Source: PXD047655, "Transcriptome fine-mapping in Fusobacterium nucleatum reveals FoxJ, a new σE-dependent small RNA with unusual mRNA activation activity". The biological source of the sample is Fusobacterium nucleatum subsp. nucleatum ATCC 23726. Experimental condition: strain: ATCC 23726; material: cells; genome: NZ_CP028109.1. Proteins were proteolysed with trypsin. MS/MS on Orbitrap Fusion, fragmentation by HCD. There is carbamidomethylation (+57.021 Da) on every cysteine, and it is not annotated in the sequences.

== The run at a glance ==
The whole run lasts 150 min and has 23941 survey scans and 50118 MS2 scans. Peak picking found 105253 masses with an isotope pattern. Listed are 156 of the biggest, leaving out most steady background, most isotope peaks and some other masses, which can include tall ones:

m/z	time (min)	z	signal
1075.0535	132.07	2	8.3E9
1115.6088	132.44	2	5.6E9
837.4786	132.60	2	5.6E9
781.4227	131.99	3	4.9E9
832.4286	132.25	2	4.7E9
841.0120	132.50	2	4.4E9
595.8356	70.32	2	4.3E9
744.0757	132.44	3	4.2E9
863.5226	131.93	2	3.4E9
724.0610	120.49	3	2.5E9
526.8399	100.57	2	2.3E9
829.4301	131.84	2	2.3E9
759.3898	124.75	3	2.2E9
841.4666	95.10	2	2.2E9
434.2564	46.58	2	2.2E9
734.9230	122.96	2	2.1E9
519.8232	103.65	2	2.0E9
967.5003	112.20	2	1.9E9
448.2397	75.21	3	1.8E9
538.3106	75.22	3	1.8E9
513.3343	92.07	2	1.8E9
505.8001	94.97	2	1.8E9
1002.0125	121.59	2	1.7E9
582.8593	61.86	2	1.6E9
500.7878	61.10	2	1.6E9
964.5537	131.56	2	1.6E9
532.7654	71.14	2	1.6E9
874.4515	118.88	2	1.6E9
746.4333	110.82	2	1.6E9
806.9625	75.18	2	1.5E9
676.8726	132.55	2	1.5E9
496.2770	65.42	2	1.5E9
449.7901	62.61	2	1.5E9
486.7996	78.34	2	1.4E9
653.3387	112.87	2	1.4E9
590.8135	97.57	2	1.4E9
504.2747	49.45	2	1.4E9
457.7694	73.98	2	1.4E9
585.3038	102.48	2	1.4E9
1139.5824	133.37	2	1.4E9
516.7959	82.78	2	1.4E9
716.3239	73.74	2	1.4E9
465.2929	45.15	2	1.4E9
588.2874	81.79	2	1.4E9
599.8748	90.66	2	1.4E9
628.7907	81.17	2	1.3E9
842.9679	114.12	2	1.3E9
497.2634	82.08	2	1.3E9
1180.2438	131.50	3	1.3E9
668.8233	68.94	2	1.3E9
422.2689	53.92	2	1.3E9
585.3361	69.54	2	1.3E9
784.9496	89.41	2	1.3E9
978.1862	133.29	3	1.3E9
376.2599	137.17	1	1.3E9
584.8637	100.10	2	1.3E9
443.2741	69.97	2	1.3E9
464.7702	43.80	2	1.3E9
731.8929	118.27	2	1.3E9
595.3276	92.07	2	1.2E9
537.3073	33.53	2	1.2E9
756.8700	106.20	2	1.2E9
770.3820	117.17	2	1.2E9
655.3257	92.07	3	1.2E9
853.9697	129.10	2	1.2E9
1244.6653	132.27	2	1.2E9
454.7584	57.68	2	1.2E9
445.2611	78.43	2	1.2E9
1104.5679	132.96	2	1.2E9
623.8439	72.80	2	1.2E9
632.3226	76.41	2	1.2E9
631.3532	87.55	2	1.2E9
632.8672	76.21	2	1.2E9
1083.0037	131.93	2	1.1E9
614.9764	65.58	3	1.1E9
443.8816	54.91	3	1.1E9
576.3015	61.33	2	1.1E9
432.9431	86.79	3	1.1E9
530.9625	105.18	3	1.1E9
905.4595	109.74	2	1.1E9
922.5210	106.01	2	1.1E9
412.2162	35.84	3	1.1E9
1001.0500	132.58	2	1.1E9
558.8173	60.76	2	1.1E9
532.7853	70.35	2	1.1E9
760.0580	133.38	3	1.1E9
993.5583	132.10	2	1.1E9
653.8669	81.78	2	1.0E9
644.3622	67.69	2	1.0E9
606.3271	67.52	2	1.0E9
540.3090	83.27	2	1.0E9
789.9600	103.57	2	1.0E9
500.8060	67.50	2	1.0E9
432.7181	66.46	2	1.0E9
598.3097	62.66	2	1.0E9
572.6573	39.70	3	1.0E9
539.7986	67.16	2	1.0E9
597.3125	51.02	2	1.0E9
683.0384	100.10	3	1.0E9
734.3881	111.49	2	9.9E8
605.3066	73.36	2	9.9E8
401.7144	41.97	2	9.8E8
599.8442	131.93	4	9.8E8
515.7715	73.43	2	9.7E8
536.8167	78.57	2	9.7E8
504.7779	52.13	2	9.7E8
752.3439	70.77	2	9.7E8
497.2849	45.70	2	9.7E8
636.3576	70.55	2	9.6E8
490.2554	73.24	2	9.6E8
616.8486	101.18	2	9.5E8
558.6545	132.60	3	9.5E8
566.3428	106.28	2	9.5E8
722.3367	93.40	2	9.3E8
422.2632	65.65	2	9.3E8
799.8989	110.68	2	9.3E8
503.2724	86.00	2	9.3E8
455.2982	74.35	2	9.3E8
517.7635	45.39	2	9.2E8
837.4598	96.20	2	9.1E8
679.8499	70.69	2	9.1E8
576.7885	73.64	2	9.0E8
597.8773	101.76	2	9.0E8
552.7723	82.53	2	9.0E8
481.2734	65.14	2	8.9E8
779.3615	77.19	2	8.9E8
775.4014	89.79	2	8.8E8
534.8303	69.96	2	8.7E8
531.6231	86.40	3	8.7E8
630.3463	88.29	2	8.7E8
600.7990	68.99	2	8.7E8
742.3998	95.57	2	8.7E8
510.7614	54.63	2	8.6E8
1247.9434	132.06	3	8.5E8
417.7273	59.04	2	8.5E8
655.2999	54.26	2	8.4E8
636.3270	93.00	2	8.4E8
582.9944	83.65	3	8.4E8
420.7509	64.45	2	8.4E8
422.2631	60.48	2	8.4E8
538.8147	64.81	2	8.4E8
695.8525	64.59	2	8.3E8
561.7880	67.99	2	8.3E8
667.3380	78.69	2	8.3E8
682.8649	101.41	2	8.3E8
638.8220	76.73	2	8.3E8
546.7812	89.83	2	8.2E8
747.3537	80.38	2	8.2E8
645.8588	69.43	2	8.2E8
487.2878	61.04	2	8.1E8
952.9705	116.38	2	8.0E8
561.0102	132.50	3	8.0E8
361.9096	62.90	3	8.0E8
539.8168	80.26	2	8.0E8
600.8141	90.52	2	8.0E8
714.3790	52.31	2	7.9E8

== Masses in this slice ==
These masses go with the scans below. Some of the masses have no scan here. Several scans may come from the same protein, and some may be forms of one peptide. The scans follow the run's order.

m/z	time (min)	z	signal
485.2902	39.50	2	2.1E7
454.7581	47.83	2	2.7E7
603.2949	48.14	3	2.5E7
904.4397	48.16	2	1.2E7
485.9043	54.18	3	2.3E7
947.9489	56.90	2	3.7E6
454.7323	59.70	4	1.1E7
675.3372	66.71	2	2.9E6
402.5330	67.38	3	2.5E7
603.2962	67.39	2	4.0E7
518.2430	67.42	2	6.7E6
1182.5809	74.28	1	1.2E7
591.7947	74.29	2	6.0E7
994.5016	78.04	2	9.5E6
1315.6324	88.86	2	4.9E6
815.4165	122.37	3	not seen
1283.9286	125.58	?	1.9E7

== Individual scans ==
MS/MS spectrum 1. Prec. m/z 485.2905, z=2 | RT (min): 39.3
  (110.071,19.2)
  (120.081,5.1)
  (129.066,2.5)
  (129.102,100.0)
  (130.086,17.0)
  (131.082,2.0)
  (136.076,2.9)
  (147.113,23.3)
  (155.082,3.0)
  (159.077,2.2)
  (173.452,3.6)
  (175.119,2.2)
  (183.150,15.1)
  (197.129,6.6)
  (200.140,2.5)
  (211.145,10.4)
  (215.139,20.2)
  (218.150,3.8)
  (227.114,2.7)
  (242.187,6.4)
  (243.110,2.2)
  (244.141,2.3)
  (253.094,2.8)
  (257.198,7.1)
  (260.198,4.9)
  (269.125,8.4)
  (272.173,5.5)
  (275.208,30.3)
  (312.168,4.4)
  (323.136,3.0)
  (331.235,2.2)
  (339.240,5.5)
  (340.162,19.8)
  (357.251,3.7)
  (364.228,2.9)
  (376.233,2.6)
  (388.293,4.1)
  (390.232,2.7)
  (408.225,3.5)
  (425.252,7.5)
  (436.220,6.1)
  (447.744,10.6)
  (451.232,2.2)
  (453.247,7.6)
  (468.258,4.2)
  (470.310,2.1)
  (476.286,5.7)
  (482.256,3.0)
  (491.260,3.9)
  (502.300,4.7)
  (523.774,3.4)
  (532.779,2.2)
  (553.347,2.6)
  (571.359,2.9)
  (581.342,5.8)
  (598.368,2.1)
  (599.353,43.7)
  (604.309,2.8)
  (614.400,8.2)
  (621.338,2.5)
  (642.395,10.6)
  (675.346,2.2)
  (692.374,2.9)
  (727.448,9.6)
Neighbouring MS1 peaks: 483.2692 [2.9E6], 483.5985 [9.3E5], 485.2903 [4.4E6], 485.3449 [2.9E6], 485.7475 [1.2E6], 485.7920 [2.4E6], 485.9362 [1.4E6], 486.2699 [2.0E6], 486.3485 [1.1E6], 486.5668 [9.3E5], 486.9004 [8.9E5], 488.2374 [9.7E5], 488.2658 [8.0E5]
Identified fragments: 129.102 [y_1-H2O] | 275.208 [y_2] | 147.113 [y_1] | 215.139 [a_2] | 340.162 [internal-NPQ] | 130.086 [y_1-NH3] | 727.448 [y_6] | 453.247 [internal-INPQ] | 257.198 [y_2-H2O] | 436.220 [b_4-H2O] | 476.286 [prec-H2O(2+)] | 388.293 [y_3] | 364.228 [y_6(2+)]
Rank 1: EINPQIKK
Probability: 60%

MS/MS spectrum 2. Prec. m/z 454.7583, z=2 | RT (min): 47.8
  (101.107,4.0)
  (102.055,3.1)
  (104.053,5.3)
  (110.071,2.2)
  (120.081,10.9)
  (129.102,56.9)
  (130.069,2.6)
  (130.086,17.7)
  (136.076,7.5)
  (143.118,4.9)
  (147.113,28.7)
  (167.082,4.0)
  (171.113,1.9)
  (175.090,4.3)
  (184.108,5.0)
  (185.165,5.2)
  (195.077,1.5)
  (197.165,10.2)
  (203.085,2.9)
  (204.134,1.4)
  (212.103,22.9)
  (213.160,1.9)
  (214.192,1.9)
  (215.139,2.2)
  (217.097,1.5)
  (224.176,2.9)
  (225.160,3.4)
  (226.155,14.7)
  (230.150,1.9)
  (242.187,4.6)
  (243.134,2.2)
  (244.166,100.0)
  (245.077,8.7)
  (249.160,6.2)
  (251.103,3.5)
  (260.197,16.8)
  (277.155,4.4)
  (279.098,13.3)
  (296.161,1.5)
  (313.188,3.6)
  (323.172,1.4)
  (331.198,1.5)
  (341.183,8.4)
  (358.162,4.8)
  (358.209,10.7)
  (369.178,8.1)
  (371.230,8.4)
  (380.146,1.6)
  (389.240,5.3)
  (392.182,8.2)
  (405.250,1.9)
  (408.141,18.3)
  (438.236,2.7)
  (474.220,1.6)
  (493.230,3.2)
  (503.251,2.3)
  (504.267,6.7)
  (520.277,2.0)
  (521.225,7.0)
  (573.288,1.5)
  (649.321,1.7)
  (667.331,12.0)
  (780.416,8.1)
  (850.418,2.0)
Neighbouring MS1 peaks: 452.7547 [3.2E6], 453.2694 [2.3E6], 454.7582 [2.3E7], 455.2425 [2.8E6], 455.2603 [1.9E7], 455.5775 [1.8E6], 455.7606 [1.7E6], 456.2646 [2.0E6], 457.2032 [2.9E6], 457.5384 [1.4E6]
Identified fragments: 129.102 [y_1-H2O] | 147.113 [y_1] | 408.141 [internal-YDE] | 130.086 [y_1-NH3] | 260.197 [y_2] | 667.331 [y_5] | 371.230 [y_3-H2O] | 392.182 [internal-LYD] | 780.416 [y_6] | 136.076 [Y immonium] | 521.225 [internal-LYDE] | 504.267 [y_4] | 389.240 [y_3] | 358.162 [internal-DEL] | 242.187 [b_2] | 101.107 [a_1] | 225.160 [b_2-NH3] | 102.055 [E immonium] | 224.176 [b_2-H2O] | 503.251 [b_4-NH3] | 520.277 [b_4] | 405.250 [b_3] | 214.192 [a_2] | 649.321 [b_5]
Rank 1: KLYDELK
Probability: 99%
Source protein: Tetratricopeptide repeat protein (HMPREF0397_1026, D5RCU1)

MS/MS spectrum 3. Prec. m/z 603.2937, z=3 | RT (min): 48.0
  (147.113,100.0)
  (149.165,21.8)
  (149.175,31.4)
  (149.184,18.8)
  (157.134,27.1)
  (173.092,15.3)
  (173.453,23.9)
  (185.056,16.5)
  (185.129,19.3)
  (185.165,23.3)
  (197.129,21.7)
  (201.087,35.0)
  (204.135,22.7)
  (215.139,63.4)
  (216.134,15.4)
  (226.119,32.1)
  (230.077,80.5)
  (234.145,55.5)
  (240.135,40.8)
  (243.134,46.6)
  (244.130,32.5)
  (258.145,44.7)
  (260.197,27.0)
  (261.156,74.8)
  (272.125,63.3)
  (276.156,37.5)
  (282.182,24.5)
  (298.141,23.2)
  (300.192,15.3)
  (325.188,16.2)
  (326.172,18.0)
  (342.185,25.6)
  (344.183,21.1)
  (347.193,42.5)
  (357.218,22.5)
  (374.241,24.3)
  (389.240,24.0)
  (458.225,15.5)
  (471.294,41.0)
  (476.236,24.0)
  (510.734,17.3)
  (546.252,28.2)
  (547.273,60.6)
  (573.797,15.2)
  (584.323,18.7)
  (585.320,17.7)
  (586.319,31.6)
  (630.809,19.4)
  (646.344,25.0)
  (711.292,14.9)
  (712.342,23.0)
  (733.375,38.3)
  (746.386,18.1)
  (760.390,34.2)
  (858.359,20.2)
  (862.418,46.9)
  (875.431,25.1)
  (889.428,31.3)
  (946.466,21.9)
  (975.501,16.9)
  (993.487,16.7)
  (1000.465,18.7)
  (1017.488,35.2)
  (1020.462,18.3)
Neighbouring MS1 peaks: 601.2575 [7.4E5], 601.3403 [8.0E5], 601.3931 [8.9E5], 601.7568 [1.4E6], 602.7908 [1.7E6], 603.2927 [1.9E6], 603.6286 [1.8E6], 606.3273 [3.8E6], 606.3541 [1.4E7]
Identified fragments: 147.113 [y_1] | 272.125 [b_3] | 547.273 [y_5] | 258.145 [y_2-H2O] | 347.193 [y_3] | 276.156 [y_2] | 1017.488 [y_9] | 760.390 [y_7] | 244.130 [a_3] | 889.428 [y_8] | 646.344 [y_6] | 476.236 [y_4] | 712.342 [y_12(2+)] | 630.809 [y_11(2+)] | 1000.465 [y_9-NH3] | 458.225 [y_4-H2O]
Rank 1: AAEIYDKQENVAEAEK
Probability: 99%
Source protein: Tetratricopeptide repeat protein (HMPREF0397_1026, D5RCU1)
Apparently also in the isolation window: IANCHDFISK [z=2] - 185.129 [b_2] | 234.145 [y_2] | 711.292 [b_6] | 746.386 [y_6] | 858.359 [b_7] | 1020.462 [y_8]

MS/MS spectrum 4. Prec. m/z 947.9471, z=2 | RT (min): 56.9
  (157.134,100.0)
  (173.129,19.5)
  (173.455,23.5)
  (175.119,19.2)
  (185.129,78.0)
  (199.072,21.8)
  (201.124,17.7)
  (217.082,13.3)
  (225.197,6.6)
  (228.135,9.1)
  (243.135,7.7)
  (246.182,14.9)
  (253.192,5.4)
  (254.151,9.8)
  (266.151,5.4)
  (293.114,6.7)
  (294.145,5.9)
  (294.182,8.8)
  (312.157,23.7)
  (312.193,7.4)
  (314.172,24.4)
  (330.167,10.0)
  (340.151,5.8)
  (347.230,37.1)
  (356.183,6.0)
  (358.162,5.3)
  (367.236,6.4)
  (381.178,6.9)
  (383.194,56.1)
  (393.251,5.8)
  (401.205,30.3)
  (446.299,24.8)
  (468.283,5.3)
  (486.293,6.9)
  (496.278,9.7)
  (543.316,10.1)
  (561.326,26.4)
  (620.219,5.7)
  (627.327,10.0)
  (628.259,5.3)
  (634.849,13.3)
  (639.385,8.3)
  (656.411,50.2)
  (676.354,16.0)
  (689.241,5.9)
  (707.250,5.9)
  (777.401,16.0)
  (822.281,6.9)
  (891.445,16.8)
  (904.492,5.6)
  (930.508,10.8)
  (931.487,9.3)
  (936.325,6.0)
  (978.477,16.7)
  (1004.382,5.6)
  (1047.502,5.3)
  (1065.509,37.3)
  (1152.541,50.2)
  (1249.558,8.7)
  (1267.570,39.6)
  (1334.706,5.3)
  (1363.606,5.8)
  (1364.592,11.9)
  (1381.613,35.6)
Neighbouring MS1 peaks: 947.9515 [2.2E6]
Identified fragments: 157.134 [a_2] | 185.129 [b_2] | 383.194 [b_4-H2O] | 1152.541 [y_11] | 1267.570 [y_12] | 1065.509 [y_10] | 347.230 [y_3] | 1381.613 [y_13] | 401.205 [b_4] | 561.326 [y_5] | 446.299 [y_4] | 314.172 [b_3] | 312.157 [internal-IES-H2O] | 199.072 [internal-ES-H2O] | 173.129 [internal-SL-CO] | 201.124 [internal-SL] | 891.445 [y_8] | 978.477 [y_9] | 676.354 [y_6] | 777.401 [y_7] | 246.182 [y_2] | 217.082 [internal-ES] | 1364.592 [y_13-NH3] | 543.316 [y_5-H2O] | 330.167 [internal-IES] | 496.278 [b_5-H2O] | 228.135 [internal-LN] | 1249.558 [y_12-H2O] | 243.135 [internal-IE] | 1363.606 [y_13-H2O] | 1047.502 [y_10-H2O]
Rank 1: AIESLNN(deam)SSSNTDDVTVK
Probability: 95%
Source protein: Tetratricopeptide repeat protein (HMPREF0397_1026, D5RCU1)

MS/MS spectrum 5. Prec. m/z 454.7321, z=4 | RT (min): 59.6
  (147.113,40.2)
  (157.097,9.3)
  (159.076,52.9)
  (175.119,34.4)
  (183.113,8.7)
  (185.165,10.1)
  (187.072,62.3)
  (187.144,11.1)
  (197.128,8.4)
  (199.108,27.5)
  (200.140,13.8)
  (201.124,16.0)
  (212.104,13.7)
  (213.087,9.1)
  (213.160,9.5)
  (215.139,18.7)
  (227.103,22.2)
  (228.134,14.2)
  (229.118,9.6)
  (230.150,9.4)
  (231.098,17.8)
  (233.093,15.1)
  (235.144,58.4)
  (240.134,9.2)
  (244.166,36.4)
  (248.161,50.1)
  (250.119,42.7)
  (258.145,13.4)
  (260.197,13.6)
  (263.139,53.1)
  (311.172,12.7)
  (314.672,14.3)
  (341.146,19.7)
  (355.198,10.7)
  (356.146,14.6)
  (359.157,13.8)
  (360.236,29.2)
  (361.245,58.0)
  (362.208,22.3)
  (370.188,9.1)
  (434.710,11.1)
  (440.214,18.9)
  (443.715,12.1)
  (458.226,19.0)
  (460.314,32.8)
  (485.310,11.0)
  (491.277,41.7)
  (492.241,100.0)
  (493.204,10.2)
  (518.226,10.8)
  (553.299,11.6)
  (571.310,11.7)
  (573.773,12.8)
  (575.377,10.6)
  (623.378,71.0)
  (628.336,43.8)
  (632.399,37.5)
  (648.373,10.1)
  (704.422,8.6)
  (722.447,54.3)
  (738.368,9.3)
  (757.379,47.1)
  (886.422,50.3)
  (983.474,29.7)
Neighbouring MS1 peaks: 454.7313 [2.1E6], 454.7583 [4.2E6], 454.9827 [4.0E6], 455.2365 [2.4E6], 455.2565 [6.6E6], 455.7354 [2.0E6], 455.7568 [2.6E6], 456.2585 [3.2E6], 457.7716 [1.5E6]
Identified fragments: 492.241 [y_8(2+)] | 886.422 [y_7] | 757.379 [y_6] | 628.336 [y_5] | 491.277 [y_4] | 175.119 [y_1] | 983.474 [y_8] | 360.236 [y_3] | 458.226 [b_5] | 440.214 [b_5-H2O] | 356.146 [internal-PEE] | 314.672 [y_5(2+)] | 228.134 [b_3] | 200.140 [a_3] | 359.157 [internal-GATE] | 573.773 [y_9(2+)] | 311.172 [b_4-H2O] | 443.715 [y_7(2+)] | 571.310 [b_6] | 553.299 [b_6-H2O] | 434.710 [y_7-H2O(2+)] | 493.204 [internal-PEEH] | 157.097 [b_2] | 370.188 [y_6-H2O(2+)]
Rank 1: VGATEIVYPEEHMGKR
Probability: 99%
Source protein: TrkA N-terminal domain protein (ktrA, D5RFL6)
Apparently also in the isolation window: GEVYVLTK [z=2] - 147.113 [y_1] | 187.072 [b_2] | 248.161 [y_2] | 361.245 [y_3] | 460.314 [y_4] | 623.378 [y_5] | 722.447 [y_6]

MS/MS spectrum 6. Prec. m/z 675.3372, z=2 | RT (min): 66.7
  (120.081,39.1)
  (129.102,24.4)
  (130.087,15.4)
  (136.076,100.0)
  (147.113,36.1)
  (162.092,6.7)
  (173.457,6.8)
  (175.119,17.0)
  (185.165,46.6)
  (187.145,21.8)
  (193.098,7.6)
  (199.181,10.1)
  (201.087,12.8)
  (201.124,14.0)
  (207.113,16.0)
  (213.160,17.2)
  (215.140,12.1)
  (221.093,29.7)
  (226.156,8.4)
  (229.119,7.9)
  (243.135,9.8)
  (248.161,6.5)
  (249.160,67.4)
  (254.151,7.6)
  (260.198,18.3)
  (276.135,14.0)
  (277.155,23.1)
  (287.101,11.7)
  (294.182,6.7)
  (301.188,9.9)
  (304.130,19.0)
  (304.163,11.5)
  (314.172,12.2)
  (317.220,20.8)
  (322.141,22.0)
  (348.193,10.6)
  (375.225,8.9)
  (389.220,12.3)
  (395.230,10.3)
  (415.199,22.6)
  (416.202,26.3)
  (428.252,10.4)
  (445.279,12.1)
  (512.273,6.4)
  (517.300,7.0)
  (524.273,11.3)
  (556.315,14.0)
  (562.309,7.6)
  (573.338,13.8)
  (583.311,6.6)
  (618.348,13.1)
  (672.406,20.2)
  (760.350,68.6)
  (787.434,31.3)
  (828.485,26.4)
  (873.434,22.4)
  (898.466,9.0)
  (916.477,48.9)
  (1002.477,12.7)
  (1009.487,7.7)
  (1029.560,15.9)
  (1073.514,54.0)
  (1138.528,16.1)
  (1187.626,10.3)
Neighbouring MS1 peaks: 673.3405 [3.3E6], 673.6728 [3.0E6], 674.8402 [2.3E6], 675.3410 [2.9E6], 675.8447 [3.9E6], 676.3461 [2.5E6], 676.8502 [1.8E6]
Identified fragments: 136.076 [Y immonium] | 760.350 [y_6] | 249.160 [a_2] | 1073.514 [y_9] | 277.155 [b_2] | 415.199 [y_3-H2O] | 873.434 [y_7] | 175.119 [y_1] | 1002.477 [y_8] | 314.172 [internal-IAE] | 304.163 [y_2] | 348.193 [b_3]
Rank 1: YIAELPTEEER
Probability: 90%
Source protein: Tetratricopeptide repeat protein (HMPREF0397_1026, D5RCU1)
Apparently also in the isolation window: IVEEENIEFTK [z=2] - 147.113 [y_1] | 213.160 [b_2] | 248.161 [y_2] | 395.230 [y_3] | 524.273 [y_4] | 1009.487 [y_8] | 1138.528 [y_9]

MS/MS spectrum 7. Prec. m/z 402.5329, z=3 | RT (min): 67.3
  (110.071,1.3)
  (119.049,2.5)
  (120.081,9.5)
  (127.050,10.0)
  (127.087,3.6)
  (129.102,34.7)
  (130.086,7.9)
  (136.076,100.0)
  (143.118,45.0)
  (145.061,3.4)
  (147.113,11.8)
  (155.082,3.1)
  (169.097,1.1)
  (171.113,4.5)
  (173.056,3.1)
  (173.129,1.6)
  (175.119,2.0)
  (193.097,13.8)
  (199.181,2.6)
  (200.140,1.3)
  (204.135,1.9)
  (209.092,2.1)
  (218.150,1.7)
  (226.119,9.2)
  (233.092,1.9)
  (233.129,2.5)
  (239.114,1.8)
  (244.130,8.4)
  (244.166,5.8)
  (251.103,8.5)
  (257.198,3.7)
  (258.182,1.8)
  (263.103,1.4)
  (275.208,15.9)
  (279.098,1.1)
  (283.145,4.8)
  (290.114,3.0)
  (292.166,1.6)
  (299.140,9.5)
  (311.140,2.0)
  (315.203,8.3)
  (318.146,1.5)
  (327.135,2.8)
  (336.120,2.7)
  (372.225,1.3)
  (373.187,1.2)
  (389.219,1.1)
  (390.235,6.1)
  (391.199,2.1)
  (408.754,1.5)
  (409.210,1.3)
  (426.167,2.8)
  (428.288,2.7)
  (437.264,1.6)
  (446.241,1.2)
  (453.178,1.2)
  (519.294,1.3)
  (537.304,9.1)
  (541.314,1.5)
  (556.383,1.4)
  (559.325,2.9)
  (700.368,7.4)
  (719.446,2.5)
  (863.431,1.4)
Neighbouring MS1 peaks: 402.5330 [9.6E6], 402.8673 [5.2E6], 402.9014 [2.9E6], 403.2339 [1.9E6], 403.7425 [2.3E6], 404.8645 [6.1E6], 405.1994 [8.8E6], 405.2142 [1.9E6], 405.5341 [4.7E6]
Identified fragments: 136.076 [Y immonium] | 143.118 [a_2] | 129.102 [y_1-H2O] | 275.208 [y_2] | 147.113 [y_1] | 120.081 [F immonium] | 299.140 [internal-YY-CO] | 537.304 [y_4] | 251.103 [internal-DY-CO] | 244.130 [internal-DK] | 130.086 [y_1-NH3] | 700.368 [y_5] | 390.235 [y_3] | 283.145 [internal-YF-CO] | 171.113 [b_2] | 257.198 [y_2-H2O] | 145.061 [internal-GD-CO] | 173.056 [internal-GD] | 327.135 [internal-YY] | 426.167 [internal-YFD] | 336.120 [internal-GDY] | 391.199 [internal-FDK] | 311.140 [internal-YF] | 258.182 [y_2-NH3] | 863.431 [y_6] | 263.103 [internal-FD] | 519.294 [y_4-H2O] | 372.225 [y_3-H2O] | 200.140 [a_3] | 279.098 [internal-DY]
Rank 1: GLGDYYFDKK
Probability: 99%
Source protein: Tetratricopeptide repeat protein (HMPREF0397_1026, D5RCU1)

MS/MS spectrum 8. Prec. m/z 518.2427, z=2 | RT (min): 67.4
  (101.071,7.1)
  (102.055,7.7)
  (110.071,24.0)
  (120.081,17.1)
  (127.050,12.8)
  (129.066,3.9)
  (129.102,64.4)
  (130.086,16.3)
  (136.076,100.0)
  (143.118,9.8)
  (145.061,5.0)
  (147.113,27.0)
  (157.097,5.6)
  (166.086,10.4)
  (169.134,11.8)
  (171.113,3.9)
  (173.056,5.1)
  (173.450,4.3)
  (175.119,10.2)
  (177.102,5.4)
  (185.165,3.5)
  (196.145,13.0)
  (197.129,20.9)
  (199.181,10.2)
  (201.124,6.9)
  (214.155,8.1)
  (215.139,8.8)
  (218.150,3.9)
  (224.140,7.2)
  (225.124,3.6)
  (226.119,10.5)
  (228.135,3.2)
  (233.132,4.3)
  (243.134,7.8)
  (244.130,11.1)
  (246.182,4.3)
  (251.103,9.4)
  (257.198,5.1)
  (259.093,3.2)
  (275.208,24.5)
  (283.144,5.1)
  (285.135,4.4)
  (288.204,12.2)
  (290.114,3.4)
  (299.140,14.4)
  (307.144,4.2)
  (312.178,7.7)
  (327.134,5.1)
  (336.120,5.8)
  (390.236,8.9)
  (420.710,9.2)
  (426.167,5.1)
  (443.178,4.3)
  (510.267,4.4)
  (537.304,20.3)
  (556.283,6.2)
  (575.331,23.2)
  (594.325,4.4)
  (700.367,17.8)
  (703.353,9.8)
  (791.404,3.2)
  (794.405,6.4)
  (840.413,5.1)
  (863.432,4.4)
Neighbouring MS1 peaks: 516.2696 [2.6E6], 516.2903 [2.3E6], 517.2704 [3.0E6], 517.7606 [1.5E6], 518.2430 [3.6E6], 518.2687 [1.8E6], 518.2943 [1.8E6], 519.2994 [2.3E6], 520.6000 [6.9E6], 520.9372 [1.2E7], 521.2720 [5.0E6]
Compared with scan 7, this peptide measures about 170.11 Da lighter. The peaks in common include that scan's y_1, y_2, y_3, y_4, y_5 and y_6.
Identified fragments: 136.076 [Y immonium] | 129.102 [y_1-H2O] | 147.113 [y_1] | 275.208 [y_2] | 537.304 [y_4] | 700.367 [y_5] | 120.081 [F immonium] | 130.086 [y_1-NH3] | 390.236 [y_3] | 336.120 [b_3] | 426.167 [internal-YFD] | 173.056 [b_2] | 257.198 [y_2-H2O] | 145.061 [a_2] | 863.432 [y_6]
Rank 1: GDYYFDKK
Probability: 99%
Source protein: Tetratricopeptide repeat protein (HMPREF0397_1026, D5RCU1)

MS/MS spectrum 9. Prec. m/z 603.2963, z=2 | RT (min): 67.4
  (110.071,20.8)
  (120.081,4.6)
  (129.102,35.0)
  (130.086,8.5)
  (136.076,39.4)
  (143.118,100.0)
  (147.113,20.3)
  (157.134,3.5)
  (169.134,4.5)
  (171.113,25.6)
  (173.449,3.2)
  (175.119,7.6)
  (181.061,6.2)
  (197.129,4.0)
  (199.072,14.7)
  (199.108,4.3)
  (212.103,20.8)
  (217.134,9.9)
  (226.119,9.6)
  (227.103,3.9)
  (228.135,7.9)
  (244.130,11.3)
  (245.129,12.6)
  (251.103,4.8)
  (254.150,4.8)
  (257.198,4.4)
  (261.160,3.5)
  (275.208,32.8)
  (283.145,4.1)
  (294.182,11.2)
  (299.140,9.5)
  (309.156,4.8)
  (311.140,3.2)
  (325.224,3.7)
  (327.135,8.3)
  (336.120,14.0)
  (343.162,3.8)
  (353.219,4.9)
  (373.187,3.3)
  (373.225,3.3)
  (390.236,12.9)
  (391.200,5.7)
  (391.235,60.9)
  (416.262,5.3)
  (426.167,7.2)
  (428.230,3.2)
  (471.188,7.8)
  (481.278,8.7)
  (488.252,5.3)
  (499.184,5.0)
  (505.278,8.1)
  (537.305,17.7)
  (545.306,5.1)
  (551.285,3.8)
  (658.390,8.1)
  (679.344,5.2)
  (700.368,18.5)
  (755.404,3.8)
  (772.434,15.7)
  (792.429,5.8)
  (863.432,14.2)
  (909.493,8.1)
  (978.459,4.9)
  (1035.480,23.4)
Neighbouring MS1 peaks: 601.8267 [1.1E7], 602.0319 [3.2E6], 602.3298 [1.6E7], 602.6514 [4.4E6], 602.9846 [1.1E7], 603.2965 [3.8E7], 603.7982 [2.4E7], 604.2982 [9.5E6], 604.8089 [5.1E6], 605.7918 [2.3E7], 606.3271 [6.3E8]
Same neutral mass as scan 7, at another charge and at about the same time. The peaks in common include scan 7's b_2, y_1, y_2, y_3, y_4, y_5 and y_6.
Identified fragments: 143.118 [a_2] | 136.076 [Y immonium] | 129.102 [y_1-H2O] | 275.208 [y_2] | 171.113 [b_2] | 1035.480 [y_8] | 147.113 [y_1] | 700.368 [y_5] | 537.305 [y_4] | 863.432 [y_6] | 336.120 [internal-GDY] | 390.236 [y_3] | 244.130 [internal-DK] | 299.140 [internal-YY-CO] | 130.086 [y_1-NH3] | 327.135 [internal-YY] | 228.135 [b_3] | 426.167 [internal-YFD] | 391.200 [internal-FDK] | 499.184 [internal-GDYY] | 978.459 [y_7] | 120.081 [F immonium] | 257.198 [y_2-H2O] | 283.145 [internal-YF-CO] | 343.162 [b_4] | 311.140 [internal-YF]
Rank 1: GLGDYYFDKK
Probability: 99%
Source protein: Tetratricopeptide repeat protein (HMPREF0397_1026, D5RCU1)

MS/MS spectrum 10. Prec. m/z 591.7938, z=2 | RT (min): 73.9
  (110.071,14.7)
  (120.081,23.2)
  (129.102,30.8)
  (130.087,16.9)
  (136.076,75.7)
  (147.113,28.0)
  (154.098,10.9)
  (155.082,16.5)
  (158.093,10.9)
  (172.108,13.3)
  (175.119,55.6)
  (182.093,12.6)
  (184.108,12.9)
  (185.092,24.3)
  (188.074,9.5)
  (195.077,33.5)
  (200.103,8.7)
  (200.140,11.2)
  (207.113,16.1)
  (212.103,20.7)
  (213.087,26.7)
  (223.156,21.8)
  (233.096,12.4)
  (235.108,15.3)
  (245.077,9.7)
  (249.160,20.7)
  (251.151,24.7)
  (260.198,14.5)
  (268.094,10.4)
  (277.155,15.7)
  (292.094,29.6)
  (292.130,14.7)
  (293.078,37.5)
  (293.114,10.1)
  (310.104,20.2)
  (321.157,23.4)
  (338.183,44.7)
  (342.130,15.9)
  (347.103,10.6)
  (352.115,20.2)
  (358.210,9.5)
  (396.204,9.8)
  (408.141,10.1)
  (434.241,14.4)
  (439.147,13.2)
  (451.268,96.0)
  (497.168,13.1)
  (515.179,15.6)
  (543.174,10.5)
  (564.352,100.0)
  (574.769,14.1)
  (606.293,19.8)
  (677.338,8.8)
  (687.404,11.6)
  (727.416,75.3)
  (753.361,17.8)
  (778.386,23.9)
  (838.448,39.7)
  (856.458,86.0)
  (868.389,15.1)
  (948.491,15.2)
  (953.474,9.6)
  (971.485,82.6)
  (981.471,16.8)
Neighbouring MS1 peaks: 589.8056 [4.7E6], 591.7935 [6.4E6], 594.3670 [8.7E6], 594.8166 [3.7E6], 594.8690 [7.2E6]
Identified fragments: 564.352 [y_4] | 451.268 [y_3] | 856.458 [y_6] | 971.485 [y_7] | 136.076 [Y immonium] | 727.416 [y_5] | 175.119 [y_1] | 338.183 [y_2] | 838.448 [y_6-H2O] | 195.077 [b_2-NH3] | 213.087 [internal-PD] | 185.092 [internal-PD-CO] | 321.157 [y_2-NH3] | 249.160 [internal-YI-CO] | 212.103 [b_2] | 310.104 [b_3-NH3] | 342.130 [internal-PDE] | 277.155 [internal-YI] | 434.241 [y_3-NH3] | 439.147 [b_4-NH3] | 184.108 [a_2] | 158.093 [y_1-NH3] | 293.114 [internal-EY] | 408.141 [internal-DEY] | 245.077 [internal-DE] | 953.474 [y_7-H2O]
Rank 1: NPDEYILYR
Probability: 99%
Source protein: Tetratricopeptide repeat protein (HMPREF0397_1026, D5RCU1)

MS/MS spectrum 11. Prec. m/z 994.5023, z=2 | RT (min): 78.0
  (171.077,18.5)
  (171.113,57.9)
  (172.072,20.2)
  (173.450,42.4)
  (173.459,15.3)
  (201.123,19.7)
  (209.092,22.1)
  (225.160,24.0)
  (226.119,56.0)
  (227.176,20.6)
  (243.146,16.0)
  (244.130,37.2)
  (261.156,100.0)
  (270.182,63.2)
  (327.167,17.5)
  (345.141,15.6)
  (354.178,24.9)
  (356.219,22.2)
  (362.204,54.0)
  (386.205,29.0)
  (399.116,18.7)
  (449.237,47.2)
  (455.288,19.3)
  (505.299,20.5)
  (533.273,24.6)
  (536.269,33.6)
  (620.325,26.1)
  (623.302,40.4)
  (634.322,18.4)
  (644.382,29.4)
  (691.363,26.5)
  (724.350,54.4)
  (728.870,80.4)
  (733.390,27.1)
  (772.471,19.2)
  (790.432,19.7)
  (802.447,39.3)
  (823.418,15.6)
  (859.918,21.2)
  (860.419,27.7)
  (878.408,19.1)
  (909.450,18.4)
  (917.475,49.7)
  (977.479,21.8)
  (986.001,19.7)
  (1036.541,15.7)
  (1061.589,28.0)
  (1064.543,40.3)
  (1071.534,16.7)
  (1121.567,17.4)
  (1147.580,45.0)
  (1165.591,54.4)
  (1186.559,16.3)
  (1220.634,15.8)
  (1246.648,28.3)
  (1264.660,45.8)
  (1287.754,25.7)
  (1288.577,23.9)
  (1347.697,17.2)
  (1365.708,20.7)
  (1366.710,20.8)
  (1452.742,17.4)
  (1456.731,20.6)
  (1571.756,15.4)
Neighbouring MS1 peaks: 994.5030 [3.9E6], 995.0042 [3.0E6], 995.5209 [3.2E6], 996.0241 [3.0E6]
Identified fragments: none
Rank 1: none found

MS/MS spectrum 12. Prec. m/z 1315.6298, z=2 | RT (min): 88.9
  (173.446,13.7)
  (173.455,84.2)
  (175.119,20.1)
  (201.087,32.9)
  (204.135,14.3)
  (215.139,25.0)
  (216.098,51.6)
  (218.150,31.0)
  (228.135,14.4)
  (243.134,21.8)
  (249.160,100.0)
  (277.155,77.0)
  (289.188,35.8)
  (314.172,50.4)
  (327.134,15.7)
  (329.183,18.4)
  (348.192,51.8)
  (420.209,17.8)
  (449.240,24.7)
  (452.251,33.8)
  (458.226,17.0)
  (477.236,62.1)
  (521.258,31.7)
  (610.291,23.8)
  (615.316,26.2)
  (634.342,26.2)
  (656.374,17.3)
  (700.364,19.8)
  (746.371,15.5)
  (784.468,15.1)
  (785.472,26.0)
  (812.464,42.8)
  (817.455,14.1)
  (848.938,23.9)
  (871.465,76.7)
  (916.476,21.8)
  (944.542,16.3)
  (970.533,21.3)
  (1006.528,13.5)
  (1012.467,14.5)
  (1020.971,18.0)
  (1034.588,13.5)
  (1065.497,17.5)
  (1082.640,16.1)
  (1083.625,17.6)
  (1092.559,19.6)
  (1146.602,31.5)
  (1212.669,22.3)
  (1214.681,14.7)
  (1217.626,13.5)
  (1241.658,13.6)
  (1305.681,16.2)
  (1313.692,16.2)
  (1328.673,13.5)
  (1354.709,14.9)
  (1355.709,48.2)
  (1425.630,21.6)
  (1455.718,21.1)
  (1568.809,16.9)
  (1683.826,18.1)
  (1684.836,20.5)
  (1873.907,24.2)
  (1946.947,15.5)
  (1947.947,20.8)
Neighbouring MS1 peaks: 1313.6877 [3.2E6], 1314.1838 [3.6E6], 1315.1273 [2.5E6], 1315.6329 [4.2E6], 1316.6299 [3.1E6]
Identified fragments: 249.160 [a_2] | 277.155 [b_2] | 477.236 [b_4] | 348.192 [b_3] | 314.172 [internal-IAE] | 289.188 [y_3] | 452.251 [y_4] | 218.150 [y_2] | 615.316 [y_5] | 449.240 [a_4] | 1020.971 [y_17(2+)] | 1065.497 [y_9]
Rank 1: YIAELPTEEERAYYSAQ(deam)YYAAK
Probability: 55%
Runners-up: YIAELPTEEERAYYSAQYYAAK as its M+1 isotope 30%
Source protein: Tetratricopeptide repeat protein (HMPREF0397_1026, D5RCU1)

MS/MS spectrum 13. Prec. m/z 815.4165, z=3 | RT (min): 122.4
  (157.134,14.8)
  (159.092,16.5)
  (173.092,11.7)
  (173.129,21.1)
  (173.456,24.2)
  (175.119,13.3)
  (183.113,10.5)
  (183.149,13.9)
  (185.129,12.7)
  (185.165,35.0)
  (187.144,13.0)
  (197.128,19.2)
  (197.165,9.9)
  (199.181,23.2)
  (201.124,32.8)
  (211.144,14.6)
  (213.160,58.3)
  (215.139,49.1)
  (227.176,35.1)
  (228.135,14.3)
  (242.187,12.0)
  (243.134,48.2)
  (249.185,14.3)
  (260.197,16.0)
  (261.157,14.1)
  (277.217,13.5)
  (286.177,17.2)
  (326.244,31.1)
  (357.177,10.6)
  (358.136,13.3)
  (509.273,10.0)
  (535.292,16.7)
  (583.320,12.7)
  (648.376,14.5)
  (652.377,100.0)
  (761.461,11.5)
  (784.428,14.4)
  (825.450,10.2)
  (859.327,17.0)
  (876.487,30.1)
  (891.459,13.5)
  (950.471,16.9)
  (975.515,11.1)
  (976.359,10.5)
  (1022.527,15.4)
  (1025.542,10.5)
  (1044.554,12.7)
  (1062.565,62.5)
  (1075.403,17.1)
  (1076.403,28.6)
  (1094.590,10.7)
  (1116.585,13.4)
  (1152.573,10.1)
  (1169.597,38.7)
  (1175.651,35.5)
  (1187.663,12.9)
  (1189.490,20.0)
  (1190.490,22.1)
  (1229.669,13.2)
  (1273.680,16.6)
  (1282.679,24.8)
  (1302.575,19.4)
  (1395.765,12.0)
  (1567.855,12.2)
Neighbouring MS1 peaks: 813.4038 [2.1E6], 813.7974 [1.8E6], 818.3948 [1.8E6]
Identified fragments: none
Rank 1: none found

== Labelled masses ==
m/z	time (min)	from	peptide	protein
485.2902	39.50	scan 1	EINPQIKK (uncertain)	-
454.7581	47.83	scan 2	KLYDELK	Tetratricopeptide repeat protein (D5RCU1)
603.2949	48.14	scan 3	AAEIYDKQENVAEAEK	Tetratricopeptide repeat protein (D5RCU1)
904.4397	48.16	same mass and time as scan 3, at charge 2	AAEIYDKQENVAEAEK	Tetratricopeptide repeat protein (D5RCU1)
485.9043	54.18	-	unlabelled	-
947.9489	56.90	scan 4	AIESLNN(deam)SSSNTDDVTVK	Tetratricopeptide repeat protein (D5RCU1)
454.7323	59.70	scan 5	VGATEIVYPEEHMGKR	ktrA
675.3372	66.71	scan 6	YIAELPTEEER	Tetratricopeptide repeat protein (D5RCU1)
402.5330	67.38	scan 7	GLGDYYFDKK	Tetratricopeptide repeat protein (D5RCU1)
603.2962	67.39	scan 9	GLGDYYFDKK	Tetratricopeptide repeat protein (D5RCU1)
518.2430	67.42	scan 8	GDYYFDKK	Tetratricopeptide repeat protein (D5RCU1)
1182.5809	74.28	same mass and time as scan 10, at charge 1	NPDEYILYR	Tetratricopeptide repeat protein (D5RCU1)
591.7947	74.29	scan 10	NPDEYILYR	Tetratricopeptide repeat protein (D5RCU1)
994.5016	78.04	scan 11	unlabelled	-
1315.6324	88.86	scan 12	YIAELPTEEERAYYSAQ(deam)YYAAK (uncertain)	Tetratricopeptide repeat protein (D5RCU1)
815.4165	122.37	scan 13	unlabelled	-
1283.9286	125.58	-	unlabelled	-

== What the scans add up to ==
- Scans 2, 3, 4, 6, 7, 8, 9, 10 and 12: 8 peptides of Tetratricopeptide repeat protein (HMPREF0397_1026, D5RCU1). These scans cover residues 707-724, 747-768, 793-802, 820-828, 864-879 and 916-922 of its 936 residues.